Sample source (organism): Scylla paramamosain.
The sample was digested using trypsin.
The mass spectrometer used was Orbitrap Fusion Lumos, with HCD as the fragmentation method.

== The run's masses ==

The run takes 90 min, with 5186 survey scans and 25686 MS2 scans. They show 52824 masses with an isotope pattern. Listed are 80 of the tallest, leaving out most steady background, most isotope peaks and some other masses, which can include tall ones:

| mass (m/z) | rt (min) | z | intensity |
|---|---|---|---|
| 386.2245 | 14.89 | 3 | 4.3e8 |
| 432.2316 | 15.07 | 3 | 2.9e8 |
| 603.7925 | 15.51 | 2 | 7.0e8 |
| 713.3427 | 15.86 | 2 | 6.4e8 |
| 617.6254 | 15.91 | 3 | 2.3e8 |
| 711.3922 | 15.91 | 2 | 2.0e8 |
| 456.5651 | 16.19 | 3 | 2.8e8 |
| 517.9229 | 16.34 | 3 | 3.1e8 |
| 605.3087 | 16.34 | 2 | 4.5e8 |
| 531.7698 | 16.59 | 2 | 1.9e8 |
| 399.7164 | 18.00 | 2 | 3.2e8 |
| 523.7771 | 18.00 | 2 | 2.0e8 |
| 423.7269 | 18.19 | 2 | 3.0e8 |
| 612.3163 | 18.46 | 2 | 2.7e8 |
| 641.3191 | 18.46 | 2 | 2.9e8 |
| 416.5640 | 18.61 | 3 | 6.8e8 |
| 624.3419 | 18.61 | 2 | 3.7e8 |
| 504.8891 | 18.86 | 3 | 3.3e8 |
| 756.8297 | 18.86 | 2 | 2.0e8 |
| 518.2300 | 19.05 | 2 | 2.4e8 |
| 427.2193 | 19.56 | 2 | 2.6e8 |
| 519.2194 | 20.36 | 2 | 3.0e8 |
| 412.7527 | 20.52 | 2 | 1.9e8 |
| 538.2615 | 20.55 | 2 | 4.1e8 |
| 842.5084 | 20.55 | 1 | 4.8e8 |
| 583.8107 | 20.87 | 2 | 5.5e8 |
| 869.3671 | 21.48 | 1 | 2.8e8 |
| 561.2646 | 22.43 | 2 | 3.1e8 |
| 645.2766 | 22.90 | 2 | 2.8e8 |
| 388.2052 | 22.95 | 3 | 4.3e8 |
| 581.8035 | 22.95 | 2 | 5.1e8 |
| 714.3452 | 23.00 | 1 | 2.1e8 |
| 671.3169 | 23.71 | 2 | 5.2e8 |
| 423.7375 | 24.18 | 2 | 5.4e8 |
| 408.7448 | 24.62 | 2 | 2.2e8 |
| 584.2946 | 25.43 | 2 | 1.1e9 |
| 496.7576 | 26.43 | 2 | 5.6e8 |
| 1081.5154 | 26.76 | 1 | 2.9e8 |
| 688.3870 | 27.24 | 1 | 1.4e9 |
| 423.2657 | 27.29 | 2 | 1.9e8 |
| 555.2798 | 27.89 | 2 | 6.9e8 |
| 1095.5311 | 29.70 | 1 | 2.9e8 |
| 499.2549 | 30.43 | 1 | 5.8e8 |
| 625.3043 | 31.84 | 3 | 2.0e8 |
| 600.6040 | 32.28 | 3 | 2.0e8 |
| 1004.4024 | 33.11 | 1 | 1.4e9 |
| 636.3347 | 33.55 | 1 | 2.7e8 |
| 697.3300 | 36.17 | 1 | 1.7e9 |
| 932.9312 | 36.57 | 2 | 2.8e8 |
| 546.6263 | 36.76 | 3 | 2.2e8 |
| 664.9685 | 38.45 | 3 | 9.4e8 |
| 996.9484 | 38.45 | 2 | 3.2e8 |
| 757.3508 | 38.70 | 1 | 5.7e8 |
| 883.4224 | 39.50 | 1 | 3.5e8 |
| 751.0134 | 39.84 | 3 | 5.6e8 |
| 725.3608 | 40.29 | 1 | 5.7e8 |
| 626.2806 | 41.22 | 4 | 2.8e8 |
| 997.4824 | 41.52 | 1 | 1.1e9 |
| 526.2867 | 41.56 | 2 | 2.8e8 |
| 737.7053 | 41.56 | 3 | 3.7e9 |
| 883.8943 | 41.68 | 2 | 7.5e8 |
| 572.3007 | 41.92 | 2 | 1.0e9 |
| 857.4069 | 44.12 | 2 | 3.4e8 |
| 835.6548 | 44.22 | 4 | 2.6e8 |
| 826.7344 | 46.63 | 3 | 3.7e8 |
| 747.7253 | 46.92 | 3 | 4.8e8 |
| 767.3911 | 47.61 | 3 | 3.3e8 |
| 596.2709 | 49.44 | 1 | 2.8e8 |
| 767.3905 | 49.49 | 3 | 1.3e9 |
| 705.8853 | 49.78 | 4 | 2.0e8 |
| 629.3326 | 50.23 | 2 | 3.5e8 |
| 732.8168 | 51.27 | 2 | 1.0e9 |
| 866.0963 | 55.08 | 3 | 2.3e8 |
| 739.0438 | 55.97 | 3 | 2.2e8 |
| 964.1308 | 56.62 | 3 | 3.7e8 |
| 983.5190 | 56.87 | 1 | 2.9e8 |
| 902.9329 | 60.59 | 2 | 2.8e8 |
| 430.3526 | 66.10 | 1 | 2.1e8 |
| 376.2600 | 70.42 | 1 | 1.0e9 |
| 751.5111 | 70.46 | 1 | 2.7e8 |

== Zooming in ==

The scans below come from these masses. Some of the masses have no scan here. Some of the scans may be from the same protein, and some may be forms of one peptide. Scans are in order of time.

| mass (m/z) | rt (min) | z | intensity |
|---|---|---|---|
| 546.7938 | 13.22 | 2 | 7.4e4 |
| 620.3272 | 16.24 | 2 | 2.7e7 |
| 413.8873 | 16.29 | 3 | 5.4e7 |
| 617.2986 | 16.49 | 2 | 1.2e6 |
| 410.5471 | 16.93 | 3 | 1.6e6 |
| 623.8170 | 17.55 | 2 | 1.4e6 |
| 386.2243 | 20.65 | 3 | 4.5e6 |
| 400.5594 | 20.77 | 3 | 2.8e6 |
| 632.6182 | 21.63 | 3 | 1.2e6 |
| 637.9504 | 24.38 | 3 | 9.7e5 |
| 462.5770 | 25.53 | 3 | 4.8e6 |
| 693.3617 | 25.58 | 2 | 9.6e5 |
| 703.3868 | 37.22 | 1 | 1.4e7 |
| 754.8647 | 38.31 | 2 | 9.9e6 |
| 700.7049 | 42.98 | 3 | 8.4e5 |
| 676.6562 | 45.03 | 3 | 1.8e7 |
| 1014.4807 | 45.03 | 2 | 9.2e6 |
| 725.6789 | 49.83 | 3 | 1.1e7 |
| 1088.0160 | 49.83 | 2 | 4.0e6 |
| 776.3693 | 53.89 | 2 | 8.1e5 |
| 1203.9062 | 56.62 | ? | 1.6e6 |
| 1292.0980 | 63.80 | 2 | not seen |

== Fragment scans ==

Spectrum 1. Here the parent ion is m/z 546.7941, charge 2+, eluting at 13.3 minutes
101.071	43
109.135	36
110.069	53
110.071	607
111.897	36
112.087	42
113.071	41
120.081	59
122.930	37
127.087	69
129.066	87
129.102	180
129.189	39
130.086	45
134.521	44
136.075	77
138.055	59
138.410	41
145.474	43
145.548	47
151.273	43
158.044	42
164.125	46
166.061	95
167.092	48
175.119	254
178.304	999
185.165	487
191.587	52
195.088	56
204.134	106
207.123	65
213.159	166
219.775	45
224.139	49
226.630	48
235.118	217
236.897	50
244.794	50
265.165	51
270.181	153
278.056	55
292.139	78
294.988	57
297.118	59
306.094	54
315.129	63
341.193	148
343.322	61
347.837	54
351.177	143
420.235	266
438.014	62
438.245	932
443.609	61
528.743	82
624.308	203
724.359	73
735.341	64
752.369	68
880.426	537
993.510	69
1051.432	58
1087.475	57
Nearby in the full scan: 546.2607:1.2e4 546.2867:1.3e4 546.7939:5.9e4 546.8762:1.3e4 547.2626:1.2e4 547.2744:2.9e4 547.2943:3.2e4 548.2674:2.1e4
Top hit: VLGAQADPHGK 0.99
Source protein: Tyrosinase copper-binding domain-containing protein (O3P69_004988, A0AAW0UDF1)
Identified fragments: [(204.134, "y2"), (341.193, "y3"), (438.245, "y4"), (624.308, "y6"), (752.369, "y7"), (880.426, "y9"), (993.510, "y10"), (213.159, "b2"), (270.181, "b3"), (129.102, "y1-H2O"), (130.086, "y1-NH3"), (420.235, "y4-H2O"), (735.341, "y7-NH3"), (185.165, "a2"), (129.066, "internal GA"), (167.092, "internal HG-CO"), (195.088, "internal HG"), (207.123, "internal PH-CO"), (235.118, "internal PH"), (292.139, "internal PHG"), (315.129, "internal QAD"), (101.071, "Q immonium"), (110.071, "H immonium")]

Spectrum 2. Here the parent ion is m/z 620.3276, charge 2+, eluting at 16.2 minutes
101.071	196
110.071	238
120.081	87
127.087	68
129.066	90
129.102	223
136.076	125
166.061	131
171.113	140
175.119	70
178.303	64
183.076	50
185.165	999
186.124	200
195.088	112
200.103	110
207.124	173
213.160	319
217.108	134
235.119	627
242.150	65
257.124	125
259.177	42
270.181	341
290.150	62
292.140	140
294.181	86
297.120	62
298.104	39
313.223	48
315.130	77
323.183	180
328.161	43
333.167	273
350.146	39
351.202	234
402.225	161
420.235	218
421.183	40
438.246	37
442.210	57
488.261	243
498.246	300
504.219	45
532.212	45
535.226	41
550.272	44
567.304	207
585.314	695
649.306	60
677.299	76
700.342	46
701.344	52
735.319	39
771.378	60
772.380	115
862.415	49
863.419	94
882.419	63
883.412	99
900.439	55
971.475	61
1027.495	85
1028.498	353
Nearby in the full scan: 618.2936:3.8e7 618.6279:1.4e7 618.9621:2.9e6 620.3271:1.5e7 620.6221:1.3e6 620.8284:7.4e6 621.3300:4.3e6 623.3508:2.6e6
Relative to scan 1, the neutral mass is about 147.07 Da heavier. The peaks in common include that scan's b2 and b3. Moved by the same mass: that scan's y2 to 351.202 (y3 here), y3 to 488.261 (y4 here), y4 to 585.314 (y5 here), y6 to 771.378 (y7 here), y9 to 1027.495 (y10 here).
Top hit: VLGAQADPHGKF 0.99
Source protein: Tyrosinase copper-binding domain-containing protein (O3P69_004988, A0AAW0UDF1)
Identified fragments: [(294.181, "y2"), (351.202, "y3"), (488.261, "y4"), (585.314, "y5"), (700.342, "y6"), (771.378, "y7"), (1027.495, "y10"), (213.160, "b2"), (270.181, "b3"), (882.419, "y8-NH3"), (185.165, "a2"), (242.150, "internal LGA"), (257.124, "internal GAQ"), (292.140, "internal PHG"), (315.130, "internal QAD"), (323.183, "internal HGK"), (328.161, "internal GAQA"), (350.146, "internal DPH"), (420.235, "internal PHGK"), (421.183, "internal ADPH"), (101.071, "Q immonium"), (110.071, "H immonium"), (120.081, "F immonium")]

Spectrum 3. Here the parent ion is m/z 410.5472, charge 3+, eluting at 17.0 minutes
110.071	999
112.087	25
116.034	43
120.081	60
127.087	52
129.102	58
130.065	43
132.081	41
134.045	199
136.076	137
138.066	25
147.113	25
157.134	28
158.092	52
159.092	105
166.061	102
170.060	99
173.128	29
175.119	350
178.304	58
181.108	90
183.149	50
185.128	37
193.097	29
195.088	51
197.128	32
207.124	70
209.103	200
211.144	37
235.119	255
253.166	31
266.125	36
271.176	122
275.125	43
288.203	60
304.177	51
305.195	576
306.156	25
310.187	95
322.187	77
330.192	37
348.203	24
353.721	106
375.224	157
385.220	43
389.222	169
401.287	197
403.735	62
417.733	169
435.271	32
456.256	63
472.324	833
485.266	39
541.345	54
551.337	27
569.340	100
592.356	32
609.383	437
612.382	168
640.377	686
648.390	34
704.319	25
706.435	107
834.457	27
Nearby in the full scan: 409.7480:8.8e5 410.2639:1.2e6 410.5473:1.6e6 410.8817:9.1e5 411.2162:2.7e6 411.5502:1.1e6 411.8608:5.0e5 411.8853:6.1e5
Top hit: IRDAIAHGYVD 0.99
Source protein: Tyrosinase copper-binding domain-containing protein (O3P69_004988, A0AAW0UDF1)
Identified fragments: [(134.045, "y1"), (385.220, "b3"), (456.256, "b4"), (569.340, "b5"), (640.377, "b6"), (389.222, "b7^2"), (834.457, "b8"), (417.733, "b8^2"), (116.034, "y1-H2O"), (253.166, "b2-NH3"), (127.087, "b2-NH3^2"), (541.345, "a5"), (612.382, "a6"), (266.125, "internal AHG"), (322.187, "internal IAH"), (110.071, "H immonium"), (112.087, "R-NH3 immonium"), (136.076, "Y immonium")]

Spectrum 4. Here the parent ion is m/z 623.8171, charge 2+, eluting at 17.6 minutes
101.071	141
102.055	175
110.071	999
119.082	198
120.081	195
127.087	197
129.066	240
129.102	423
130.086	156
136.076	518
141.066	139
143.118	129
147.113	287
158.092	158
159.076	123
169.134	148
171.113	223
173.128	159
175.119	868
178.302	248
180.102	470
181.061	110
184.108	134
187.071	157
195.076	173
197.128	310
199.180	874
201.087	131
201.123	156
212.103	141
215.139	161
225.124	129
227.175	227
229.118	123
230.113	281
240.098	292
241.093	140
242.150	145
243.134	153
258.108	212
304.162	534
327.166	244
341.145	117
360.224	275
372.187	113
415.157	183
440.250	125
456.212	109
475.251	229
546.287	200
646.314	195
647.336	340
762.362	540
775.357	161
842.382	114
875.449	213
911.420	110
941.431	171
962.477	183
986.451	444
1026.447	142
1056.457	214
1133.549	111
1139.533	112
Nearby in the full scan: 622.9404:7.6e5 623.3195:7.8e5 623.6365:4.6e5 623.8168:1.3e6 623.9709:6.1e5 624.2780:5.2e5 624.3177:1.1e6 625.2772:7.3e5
Top hit: LGNSLDTADNVK 0.99
Source protein: Tyrosinase copper-binding domain-containing protein (O3P69_004988, A0AAW0UDF1)
Identified fragments: [(147.113, "y1"), (360.224, "y3"), (475.251, "y4"), (546.287, "y5"), (647.336, "y6"), (762.362, "y7"), (875.449, "y8"), (962.477, "y9"), (1133.549, "y11"), (171.113, "b2"), (372.187, "b4"), (129.102, "y1-H2O"), (130.086, "y1-NH3"), (143.118, "a2")]

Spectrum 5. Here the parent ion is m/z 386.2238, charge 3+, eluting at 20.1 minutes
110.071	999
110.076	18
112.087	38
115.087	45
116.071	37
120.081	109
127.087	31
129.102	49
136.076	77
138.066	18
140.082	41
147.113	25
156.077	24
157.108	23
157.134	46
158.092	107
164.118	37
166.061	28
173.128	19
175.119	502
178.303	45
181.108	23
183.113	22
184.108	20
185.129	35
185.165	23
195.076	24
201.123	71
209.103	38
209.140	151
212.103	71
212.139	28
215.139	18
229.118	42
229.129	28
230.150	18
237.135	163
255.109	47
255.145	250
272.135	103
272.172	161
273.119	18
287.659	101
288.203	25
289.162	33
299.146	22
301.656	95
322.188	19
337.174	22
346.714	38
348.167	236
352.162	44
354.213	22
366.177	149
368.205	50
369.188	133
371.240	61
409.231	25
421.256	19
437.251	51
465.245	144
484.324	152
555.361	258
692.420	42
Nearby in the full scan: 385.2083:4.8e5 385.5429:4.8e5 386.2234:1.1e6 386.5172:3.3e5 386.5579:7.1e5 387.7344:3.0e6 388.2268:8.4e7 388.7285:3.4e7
Top hit: HVEVHALVPR 0.99
Source protein: Tyrosinase copper-binding domain-containing protein (O3P69_004988, A0AAW0UDF1)
Identified fragments: [(175.119, "y1"), (272.172, "y2"), (371.240, "y3"), (484.324, "y4"), (555.361, "y5"), (692.420, "y6"), (346.714, "y6^2"), (237.135, "b2"), (366.177, "b3"), (465.245, "b4"), (301.656, "b5^2"), (337.174, "b6^2"), (157.108, "y1-H2O"), (158.092, "y1-NH3"), (255.145, "y2-NH3"), (354.213, "y3-NH3"), (348.167, "b3-H2O"), (209.140, "a2"), (437.251, "a4"), (157.134, "internal AL-CO"), (181.108, "internal HA-CO"), (185.129, "internal AL"), (201.123, "internal VE-CO"), (209.103, "internal HA"), (229.118, "internal VE"), (322.188, "internal HAL"), (421.256, "internal VHAL"), (110.071, "H immonium"), (112.087, "R-NH3 immonium")]

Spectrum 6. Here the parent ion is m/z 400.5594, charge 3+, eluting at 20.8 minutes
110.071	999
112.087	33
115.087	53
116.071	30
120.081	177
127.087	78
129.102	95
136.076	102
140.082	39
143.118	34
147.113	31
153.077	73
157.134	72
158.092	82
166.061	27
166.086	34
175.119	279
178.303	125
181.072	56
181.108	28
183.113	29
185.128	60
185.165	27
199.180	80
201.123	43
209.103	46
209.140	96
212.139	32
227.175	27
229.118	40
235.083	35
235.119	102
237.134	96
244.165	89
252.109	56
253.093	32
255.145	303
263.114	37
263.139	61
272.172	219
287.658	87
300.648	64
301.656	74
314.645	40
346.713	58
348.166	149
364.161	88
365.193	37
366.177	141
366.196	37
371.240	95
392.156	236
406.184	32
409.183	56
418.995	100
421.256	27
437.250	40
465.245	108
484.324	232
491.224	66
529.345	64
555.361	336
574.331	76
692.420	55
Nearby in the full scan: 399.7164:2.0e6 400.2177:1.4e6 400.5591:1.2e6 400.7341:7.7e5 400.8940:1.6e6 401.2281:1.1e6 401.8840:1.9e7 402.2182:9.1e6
Relative to scan 5, this peptide measures about 43.01 Da heavier. Shared peaks include scan 5's y1, y2, y3, y4, y5, y6 and y6^2. Moved by the same mass: that scan's b3 to 409.183.
Top hit: [Carbamyl]-HVEVHALVPR 0.80
Source protein: Tyrosinase copper-binding domain-containing protein (O3P69_004988, A0AAW0UDF1), if the peptide is right
Identified fragments: [(175.119, "y1"), (272.172, "y2"), (371.240, "y3"), (484.324, "y4"), (555.361, "y5"), (692.420, "y6"), (346.713, "y6^2"), (181.072, "b1"), (409.183, "b3"), (158.092, "y1-NH3"), (255.145, "y2-NH3"), (153.077, "a1"), (157.134, "internal AL-CO"), (181.108, "internal HA-CO"), (185.128, "internal AL"), (201.123, "internal VE-CO"), (209.103, "internal HA"), (209.140, "internal VH-CO"), (229.118, "internal VE"), (237.134, "internal VH"), (348.166, "internal EVH-H2O"), (366.177, "internal EVH"), (421.256, "internal VHAL"), (465.245, "internal VEVH"), (110.071, "H immonium"), (112.087, "R-NH3 immonium")]

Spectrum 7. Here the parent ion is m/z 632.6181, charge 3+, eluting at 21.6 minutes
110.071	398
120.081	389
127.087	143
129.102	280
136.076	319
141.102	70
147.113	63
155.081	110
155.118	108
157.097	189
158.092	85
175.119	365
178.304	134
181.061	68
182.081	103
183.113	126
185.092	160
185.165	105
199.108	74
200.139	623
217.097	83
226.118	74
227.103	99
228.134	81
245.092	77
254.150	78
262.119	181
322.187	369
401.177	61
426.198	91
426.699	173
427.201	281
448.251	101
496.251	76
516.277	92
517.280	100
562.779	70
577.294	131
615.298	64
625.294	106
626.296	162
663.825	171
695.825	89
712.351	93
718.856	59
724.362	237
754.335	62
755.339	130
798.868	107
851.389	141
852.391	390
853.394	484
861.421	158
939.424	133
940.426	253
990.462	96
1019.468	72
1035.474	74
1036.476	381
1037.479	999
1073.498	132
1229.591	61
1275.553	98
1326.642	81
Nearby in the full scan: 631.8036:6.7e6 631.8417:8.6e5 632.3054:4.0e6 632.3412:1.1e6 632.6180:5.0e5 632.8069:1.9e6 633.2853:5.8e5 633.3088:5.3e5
Top hit: FNM[Oxidation]PPGVM[Oxidation]EHFETATR 0.98
Source protein: Tyrosinase copper-binding domain-containing protein (O3P69_004988, A0AAW0UDF1)
Identified fragments: [(175.119, "y1"), (448.251, "y4"), (577.294, "y5"), (724.362, "y6"), (861.421, "y7"), (990.462, "y8"), (695.825, "y12^2"), (262.119, "b2"), (158.092, "y1-NH3"), (1073.498, "y9-CH4SO"), (1229.591, "y11-CH4SO"), (1326.642, "y12-CH4SO"), (663.825, "y12-CH4SO^2"), (245.092, "b2-NH3"), (254.150, "internal PGV"), (110.071, "H immonium"), (120.081, "F immonium")]

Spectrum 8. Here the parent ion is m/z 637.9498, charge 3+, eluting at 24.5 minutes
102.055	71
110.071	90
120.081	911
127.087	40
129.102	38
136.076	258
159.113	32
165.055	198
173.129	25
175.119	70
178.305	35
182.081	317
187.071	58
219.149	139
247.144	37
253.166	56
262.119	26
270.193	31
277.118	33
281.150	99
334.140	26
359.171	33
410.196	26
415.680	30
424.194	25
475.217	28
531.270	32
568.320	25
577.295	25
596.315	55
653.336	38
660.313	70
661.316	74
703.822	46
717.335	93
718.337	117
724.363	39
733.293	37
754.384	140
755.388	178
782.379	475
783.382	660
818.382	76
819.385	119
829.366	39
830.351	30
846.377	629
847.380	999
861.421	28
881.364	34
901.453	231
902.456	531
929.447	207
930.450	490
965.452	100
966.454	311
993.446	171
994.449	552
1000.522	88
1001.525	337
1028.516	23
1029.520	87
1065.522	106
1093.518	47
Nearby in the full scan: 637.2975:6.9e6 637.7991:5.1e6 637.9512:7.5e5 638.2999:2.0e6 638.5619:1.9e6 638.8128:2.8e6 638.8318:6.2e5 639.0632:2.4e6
Top hit: FNM[Oxidation]PPGVM[Dioxidation]EHFETATR 0.40
Source protein: Tyrosinase copper-binding domain-containing protein (O3P69_004988, A0AAW0UDF1), if the peptide is right
Identified fragments: [(175.119, "y1"), (577.295, "y5"), (724.363, "y6"), (861.421, "y7"), (703.822, "y12^2"), (262.119, "b2"), (102.055, "E immonium"), (110.071, "H immonium"), (120.081, "F immonium")]

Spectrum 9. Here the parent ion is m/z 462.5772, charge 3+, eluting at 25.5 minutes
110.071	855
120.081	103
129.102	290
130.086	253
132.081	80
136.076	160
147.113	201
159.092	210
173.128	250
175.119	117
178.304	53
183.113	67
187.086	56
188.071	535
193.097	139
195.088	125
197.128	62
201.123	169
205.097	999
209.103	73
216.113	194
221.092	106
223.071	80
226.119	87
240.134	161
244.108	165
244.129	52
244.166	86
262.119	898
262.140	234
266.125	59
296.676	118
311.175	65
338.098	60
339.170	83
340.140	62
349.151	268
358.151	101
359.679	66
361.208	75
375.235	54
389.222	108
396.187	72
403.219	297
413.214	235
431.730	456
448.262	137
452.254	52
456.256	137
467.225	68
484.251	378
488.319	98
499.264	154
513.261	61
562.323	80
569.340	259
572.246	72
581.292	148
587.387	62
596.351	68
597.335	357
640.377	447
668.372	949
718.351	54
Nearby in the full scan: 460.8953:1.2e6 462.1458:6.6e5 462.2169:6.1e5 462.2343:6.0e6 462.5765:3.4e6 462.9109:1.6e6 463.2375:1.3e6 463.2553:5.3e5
Top hit: [Formyl]-IRDAIAHGYVDK 0.85
Source protein: Tyrosinase copper-binding domain-containing protein (O3P69_004988, A0AAW0UDF1)
Identified fragments: [(147.113, "y1"), (262.140, "y2"), (361.208, "y3"), (581.292, "y5"), (718.351, "y6"), (359.679, "y6^2"), (413.214, "b3"), (484.251, "b4"), (597.335, "b5"), (668.372, "b6"), (403.219, "b7^2"), (431.730, "b8^2"), (513.261, "b9^2"), (129.102, "y1-H2O"), (130.086, "y1-NH3"), (244.129, "y2-H2O"), (396.187, "b3-NH3"), (467.225, "b4-NH3"), (456.256, "a4"), (569.340, "a5"), (640.377, "a6"), (266.125, "internal AHG"), (358.151, "internal HGY"), (110.071, "H immonium"), (136.076, "Y immonium")]

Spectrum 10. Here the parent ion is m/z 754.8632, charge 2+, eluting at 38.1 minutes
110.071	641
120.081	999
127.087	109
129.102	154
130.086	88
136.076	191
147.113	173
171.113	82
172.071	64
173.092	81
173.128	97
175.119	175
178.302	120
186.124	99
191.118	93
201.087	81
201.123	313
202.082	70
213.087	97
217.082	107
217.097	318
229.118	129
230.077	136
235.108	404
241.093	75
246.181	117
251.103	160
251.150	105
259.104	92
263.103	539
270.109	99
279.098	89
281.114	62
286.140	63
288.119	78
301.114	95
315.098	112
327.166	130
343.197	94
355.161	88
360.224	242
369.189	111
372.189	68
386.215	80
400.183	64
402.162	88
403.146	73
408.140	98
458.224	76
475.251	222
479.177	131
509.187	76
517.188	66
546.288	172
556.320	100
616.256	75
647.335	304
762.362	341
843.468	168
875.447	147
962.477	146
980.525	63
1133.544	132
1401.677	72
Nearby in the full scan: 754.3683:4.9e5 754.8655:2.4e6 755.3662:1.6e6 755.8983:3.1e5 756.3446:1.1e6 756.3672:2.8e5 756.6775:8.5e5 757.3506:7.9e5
Relative to scan 4, this peptide measures about 262.09 Da heavier. The peaks in common include scan 4's y3, y4, y5, y6, y7, y8, y9 and y11.
Top hit: FDLGNSLDTADNVK 0.99
Source protein: Tyrosinase copper-binding domain-containing protein (O3P69_004988, A0AAW0UDF1)
Identified fragments: [(147.113, "y1"), (246.181, "y2"), (360.224, "y3"), (475.251, "y4"), (546.288, "y5"), (647.335, "y6"), (762.362, "y7"), (875.447, "y8"), (962.477, "y9"), (1133.544, "y11"), (263.103, "b2"), (129.102, "y1-H2O"), (130.086, "y1-NH3"), (343.197, "y3-NH3"), (458.224, "y4-NH3"), (235.108, "a2"), (171.113, "internal LG"), (172.071, "internal GN"), (173.092, "internal TA"), (173.128, "internal SL-CO"), (201.123, "internal SL"), (202.082, "internal NS"), (217.082, "internal DT"), (229.118, "internal DL"), (230.077, "internal DN"), (241.093, "internal GNS-H2O"), (259.104, "internal GNS"), (270.109, "internal DTA-H2O"), (286.140, "internal DLG"), (288.119, "internal DTA"), (301.114, "internal ADN"), (372.189, "internal LGNS"), (400.183, "internal DLGN"), (402.162, "internal TADN"), (403.146, "internal DTAD"), (120.081, "F immonium")]

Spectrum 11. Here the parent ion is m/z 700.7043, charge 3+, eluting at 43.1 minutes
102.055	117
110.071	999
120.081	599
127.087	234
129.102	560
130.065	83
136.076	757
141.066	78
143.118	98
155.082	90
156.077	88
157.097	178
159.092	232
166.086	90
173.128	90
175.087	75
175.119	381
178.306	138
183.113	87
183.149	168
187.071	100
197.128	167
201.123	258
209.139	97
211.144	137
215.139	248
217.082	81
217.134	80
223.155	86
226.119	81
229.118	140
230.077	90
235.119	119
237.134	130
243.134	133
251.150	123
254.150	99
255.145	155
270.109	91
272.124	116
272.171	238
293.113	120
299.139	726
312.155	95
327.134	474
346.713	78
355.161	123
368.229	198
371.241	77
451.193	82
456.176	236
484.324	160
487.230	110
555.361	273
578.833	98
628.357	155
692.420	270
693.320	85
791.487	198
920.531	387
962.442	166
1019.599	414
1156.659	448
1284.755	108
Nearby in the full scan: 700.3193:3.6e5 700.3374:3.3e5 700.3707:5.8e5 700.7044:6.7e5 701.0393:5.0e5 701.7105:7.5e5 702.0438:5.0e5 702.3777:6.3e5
Against scan 5, this peptide measures about 943.44 Da heavier. Shared peaks include scan 5's y1, y2, y3, y4, y5, y6 and y6^2.
Top hit: SLDTADNVKHVEVHALVPR 0.90
Source protein: Tyrosinase copper-binding domain-containing protein (O3P69_004988, A0AAW0UDF1)
Identified fragments: [(175.119, "y1"), (272.171, "y2"), (371.241, "y3"), (484.324, "y4"), (555.361, "y5"), (692.420, "y6"), (346.713, "y6^2"), (791.487, "y7"), (920.531, "y8"), (1019.599, "y9"), (1156.659, "y10"), (578.833, "y10^2"), (1284.755, "y11"), (201.123, "b2"), (255.145, "y2-NH3"), (183.113, "b2-H2O"), (173.128, "a2"), (102.055, "E immonium"), (110.071, "H immonium")]

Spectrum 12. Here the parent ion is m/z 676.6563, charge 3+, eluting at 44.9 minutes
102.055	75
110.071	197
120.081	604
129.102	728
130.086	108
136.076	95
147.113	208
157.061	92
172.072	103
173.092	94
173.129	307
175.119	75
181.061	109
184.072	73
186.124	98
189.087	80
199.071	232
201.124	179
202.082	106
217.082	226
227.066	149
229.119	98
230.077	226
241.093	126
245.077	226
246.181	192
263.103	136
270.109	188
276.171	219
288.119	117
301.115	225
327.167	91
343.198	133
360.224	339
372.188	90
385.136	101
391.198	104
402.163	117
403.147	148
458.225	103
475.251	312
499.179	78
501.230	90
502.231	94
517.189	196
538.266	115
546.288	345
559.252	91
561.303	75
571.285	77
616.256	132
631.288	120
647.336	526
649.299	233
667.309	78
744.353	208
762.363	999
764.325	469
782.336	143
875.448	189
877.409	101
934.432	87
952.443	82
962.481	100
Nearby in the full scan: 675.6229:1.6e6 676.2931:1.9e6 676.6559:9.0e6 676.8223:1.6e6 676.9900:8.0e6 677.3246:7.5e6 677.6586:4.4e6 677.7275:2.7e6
Relative to scan 10, this peptide measures about 519.24 Da heavier. The peaks in common include scan 10's y2, y3, y4, y5, y6, y7, y8 and y9. Moved by the same mass: that scan's b2 to 782.336 (b6 here).
Top hit: EDFKFDLGNSLDTADNVK 0.99
Source protein: Tyrosinase copper-binding domain-containing protein (O3P69_004988, A0AAW0UDF1)
Identified fragments: [(147.113, "y1"), (246.181, "y2"), (360.224, "y3"), (475.251, "y4"), (546.288, "y5"), (647.336, "y6"), (762.363, "y7"), (875.448, "y8"), (962.481, "y9"), (245.077, "b2"), (667.309, "b5"), (782.336, "b6"), (952.443, "b8"), (129.102, "y1-H2O"), (130.086, "y1-NH3"), (343.198, "y3-NH3"), (458.225, "y4-NH3"), (744.353, "y7-H2O"), (227.066, "b2-H2O"), (502.231, "b4-H2O"), (649.299, "b5-H2O"), (764.325, "b6-H2O"), (877.409, "b7-H2O"), (934.432, "b8-H2O"), (102.055, "a1"), (217.082, "a2"), (172.072, "internal GN"), (173.092, "internal TA"), (173.129, "internal SL-CO"), (184.072, "internal NS-H2O"), (201.124, "internal SL"), (202.082, "internal NS"), (229.119, "internal DL"), (230.077, "internal DN"), (263.103, "internal DF"), (270.109, "internal DTA-H2O"), (276.171, "internal FK"), (288.119, "internal DTA"), (301.115, "internal ADN"), (372.188, "internal LGNS"), (391.198, "internal DFK"), (402.163, "internal TADN"), (403.147, "internal DTAD"), (538.266, "internal DFKF"), (120.081, "F immonium")]

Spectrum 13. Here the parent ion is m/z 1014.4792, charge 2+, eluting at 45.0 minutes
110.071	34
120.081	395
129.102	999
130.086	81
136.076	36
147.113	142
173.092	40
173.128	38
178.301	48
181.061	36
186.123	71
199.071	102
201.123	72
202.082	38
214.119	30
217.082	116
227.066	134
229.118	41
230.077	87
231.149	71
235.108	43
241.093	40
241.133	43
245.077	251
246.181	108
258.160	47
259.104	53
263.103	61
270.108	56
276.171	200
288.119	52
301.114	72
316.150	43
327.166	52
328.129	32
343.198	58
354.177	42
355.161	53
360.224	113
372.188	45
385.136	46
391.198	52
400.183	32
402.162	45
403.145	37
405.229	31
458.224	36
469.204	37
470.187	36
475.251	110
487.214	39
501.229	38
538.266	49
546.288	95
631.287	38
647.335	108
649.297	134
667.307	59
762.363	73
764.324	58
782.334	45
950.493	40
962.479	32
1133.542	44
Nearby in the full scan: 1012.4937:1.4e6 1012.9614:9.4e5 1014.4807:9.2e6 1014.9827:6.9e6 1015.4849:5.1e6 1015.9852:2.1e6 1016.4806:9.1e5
The same neutral mass as scan 12, at another charge and at about the same time. Shared peaks include scan 12's y1, y2, y3, y4, y5, y6, y7 and y9.
Top hit: EDFKFDLGNSLDTADNVK 0.99
Source protein: Tyrosinase copper-binding domain-containing protein (O3P69_004988, A0AAW0UDF1)
Identified fragments: [(147.113, "y1"), (246.181, "y2"), (360.224, "y3"), (475.251, "y4"), (546.288, "y5"), (647.335, "y6"), (762.363, "y7"), (962.479, "y9"), (1133.542, "y11"), (245.077, "b2"), (667.307, "b5"), (782.334, "b6"), (129.102, "y1-H2O"), (130.086, "y1-NH3"), (343.198, "y3-NH3"), (458.224, "y4-NH3"), (227.066, "b2-H2O"), (649.297, "b5-H2O"), (764.324, "b6-H2O"), (217.082, "a2"), (173.092, "internal TA"), (173.128, "internal SL-CO"), (186.123, "internal NV-CO"), (201.123, "internal SL"), (202.082, "internal NS"), (214.119, "internal NV"), (229.118, "internal DL"), (230.077, "internal DN"), (235.108, "internal DF-CO"), (241.093, "internal GNS-H2O"), (259.104, "internal GNS"), (263.103, "internal DF"), (270.108, "internal DTA-H2O"), (276.171, "internal FK"), (288.119, "internal DTA"), (301.114, "internal ADN"), (316.150, "internal SLD"), (372.188, "internal LGNS"), (391.198, "internal DFK"), (400.183, "internal DLGN"), (402.162, "internal TADN"), (403.145, "internal DTAD"), (538.266, "internal DFKF"), (120.081, "F immonium")]

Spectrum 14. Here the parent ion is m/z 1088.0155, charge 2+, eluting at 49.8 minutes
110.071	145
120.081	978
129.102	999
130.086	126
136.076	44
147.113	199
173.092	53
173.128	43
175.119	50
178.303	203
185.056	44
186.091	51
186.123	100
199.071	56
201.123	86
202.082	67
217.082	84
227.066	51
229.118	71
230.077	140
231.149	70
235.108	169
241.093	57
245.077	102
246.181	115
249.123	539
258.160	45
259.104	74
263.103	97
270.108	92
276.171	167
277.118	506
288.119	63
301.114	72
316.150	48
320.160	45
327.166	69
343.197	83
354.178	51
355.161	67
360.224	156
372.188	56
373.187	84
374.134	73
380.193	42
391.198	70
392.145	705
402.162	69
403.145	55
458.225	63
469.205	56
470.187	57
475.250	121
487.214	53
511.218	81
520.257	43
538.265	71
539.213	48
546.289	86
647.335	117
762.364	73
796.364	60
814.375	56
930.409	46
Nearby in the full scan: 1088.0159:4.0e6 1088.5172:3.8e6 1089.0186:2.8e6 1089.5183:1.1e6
Against scan 12, this peptide measures about 147.07 Da heavier. Recurring here: that scan's y1, y2, y3, y4, y5, y6 and y7. Shifted by that mass: scan 12's b2 to 392.145 (b3 here), b5 to 814.375 (b6 here).
Top hit: FEDFKFDLGNSLDTADNVK 0.99
Source protein: Tyrosinase copper-binding domain-containing protein (O3P69_004988, A0AAW0UDF1)
Identified fragments: [(147.113, "y1"), (246.181, "y2"), (360.224, "y3"), (475.250, "y4"), (546.289, "y5"), (647.335, "y6"), (762.364, "y7"), (277.118, "b2"), (392.145, "b3"), (539.213, "b4"), (814.375, "b6"), (129.102, "y1-H2O"), (130.086, "y1-NH3"), (343.197, "y3-NH3"), (458.225, "y4-NH3"), (374.134, "b3-H2O"), (796.364, "b6-H2O"), (249.123, "a2"), (511.218, "a4"), (173.092, "internal TA"), (173.128, "internal SL-CO"), (199.071, "internal DT-H2O"), (201.123, "internal SL"), (202.082, "internal NS"), (217.082, "internal DT"), (227.066, "internal ED-H2O"), (229.118, "internal DL"), (230.077, "internal DN"), (235.108, "internal DF-CO"), (241.093, "internal GNS-H2O"), (245.077, "internal ED"), (259.104, "internal GNS"), (263.103, "internal DF"), (270.108, "internal DTA-H2O"), (276.171, "internal FK"), (288.119, "internal DTA"), (301.114, "internal ADN"), (316.150, "internal SLD"), (372.188, "internal LGNS"), (391.198, "internal DFK"), (402.162, "internal TADN"), (403.145, "internal DTAD"), (538.265, "internal DFKF"), (120.081, "F immonium")]

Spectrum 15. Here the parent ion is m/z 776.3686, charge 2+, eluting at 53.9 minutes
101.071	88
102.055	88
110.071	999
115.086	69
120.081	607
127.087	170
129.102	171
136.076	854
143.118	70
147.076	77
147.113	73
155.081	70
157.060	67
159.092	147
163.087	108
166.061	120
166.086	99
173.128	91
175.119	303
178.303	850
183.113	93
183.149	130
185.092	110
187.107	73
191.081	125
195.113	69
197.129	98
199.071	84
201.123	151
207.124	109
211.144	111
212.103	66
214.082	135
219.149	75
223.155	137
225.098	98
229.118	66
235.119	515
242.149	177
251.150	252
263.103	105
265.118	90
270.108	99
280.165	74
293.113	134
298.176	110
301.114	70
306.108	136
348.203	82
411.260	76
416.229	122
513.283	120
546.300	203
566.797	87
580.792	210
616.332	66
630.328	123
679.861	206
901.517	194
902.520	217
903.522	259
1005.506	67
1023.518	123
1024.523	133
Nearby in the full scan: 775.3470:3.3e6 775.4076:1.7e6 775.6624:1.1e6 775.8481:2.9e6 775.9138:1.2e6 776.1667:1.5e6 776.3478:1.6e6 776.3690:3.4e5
Top hit: no confident match

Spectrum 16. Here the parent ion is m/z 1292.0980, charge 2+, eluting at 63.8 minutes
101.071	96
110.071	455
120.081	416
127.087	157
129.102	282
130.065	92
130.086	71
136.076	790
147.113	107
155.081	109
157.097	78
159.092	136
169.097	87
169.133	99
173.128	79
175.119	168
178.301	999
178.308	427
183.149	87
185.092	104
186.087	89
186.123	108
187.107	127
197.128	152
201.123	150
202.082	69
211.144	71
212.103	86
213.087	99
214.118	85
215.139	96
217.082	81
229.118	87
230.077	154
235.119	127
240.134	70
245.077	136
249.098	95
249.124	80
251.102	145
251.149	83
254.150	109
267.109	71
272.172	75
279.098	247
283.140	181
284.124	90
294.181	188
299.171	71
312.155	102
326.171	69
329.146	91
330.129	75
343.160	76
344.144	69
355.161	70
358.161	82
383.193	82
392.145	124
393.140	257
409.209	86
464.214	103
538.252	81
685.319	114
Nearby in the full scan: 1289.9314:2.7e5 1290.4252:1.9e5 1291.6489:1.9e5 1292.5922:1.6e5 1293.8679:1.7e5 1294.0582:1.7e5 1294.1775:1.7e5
Top hit: YDNVEITGVDVDELSTFFEDFK picked at isotope +1 0.80
Source protein: Tyrosinase copper-binding domain-containing protein (O3P69_004988, A0AAW0UDF1), if the peptide is right
Identified fragments: [(147.113, "y1"), (294.181, "y2"), (409.209, "y3"), (538.252, "y4"), (685.319, "y5"), (279.098, "b2"), (393.140, "b3"), (129.102, "y1-H2O"), (130.086, "y1-NH3"), (251.102, "a2"), (329.146, "internal DNV"), (330.129, "internal DVD"), (343.160, "internal NVE"), (344.144, "internal VDE"), (358.161, "internal DEL"), (392.145, "internal FED"), (120.081, "F immonium"), (136.076, "Y immonium")]

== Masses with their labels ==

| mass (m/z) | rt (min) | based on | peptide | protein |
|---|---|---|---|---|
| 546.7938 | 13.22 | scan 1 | VLGAQADPHGK | Tyrosinase copper-binding domain-containing protein (A0AAW0UDF1) |
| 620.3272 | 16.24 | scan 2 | VLGAQADPHGKF | Tyrosinase copper-binding domain-containing protein (A0AAW0UDF1) |
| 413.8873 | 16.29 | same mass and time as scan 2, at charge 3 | VLGAQADPHGKF | Tyrosinase copper-binding domain-containing protein (A0AAW0UDF1) |
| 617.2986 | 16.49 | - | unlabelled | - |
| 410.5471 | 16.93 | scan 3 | IRDAIAHGYVD | Tyrosinase copper-binding domain-containing protein (A0AAW0UDF1) |
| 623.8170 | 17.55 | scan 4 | LGNSLDTADNVK | Tyrosinase copper-binding domain-containing protein (A0AAW0UDF1) |
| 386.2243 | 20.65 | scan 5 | HVEVHALVPR | Tyrosinase copper-binding domain-containing protein (A0AAW0UDF1) |
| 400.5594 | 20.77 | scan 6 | [Carbamyl]-HVEVHALVPR (uncertain) | Tyrosinase copper-binding domain-containing protein (A0AAW0UDF1), if the peptide is right |
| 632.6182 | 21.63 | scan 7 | FNM[Oxidation]PPGVM[Oxidation]EHFETATR | Tyrosinase copper-binding domain-containing protein (A0AAW0UDF1) |
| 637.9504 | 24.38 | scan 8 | FNM[Oxidation]PPGVM[Dioxidation]EHFETATR (only a guess) | Tyrosinase copper-binding domain-containing protein (A0AAW0UDF1), if the peptide is right |
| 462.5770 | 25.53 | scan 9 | [Formyl]-IRDAIAHGYVDK | Tyrosinase copper-binding domain-containing protein (A0AAW0UDF1) |
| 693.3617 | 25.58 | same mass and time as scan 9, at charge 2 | [Formyl]-IRDAIAHGYVDK | Tyrosinase copper-binding domain-containing protein (A0AAW0UDF1) |
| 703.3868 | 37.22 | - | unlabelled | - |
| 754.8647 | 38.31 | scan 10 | FDLGNSLDTADNVK | Tyrosinase copper-binding domain-containing protein (A0AAW0UDF1) |
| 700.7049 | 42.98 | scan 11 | SLDTADNVKHVEVHALVPR | Tyrosinase copper-binding domain-containing protein (A0AAW0UDF1) |
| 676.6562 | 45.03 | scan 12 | EDFKFDLGNSLDTADNVK | Tyrosinase copper-binding domain-containing protein (A0AAW0UDF1) |
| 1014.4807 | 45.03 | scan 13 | EDFKFDLGNSLDTADNVK | Tyrosinase copper-binding domain-containing protein (A0AAW0UDF1) |
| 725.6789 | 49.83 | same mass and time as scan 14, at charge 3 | FEDFKFDLGNSLDTADNVK | Tyrosinase copper-binding domain-containing protein (A0AAW0UDF1) |
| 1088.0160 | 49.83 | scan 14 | FEDFKFDLGNSLDTADNVK | Tyrosinase copper-binding domain-containing protein (A0AAW0UDF1) |
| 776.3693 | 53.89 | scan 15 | unlabelled | - |
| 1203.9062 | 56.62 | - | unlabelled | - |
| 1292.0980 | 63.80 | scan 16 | YDNVEITGVDVDELSTFFEDFK picked at isotope +1 (uncertain) | Tyrosinase copper-binding domain-containing protein (A0AAW0UDF1), if the peptide is right |

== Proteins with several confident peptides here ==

- Scans 1, 2, 3, 4, 5, 7, 9, 10, 11, 12, 13 and 14: 11 peptides of Tyrosinase copper-binding domain-containing protein (O3P69_004988, A0AAW0UDF1). These scans cover residues 309-320, 363-389 and 438-466 of its 834 residues. Scans 6, 8 and 16 may belong here too.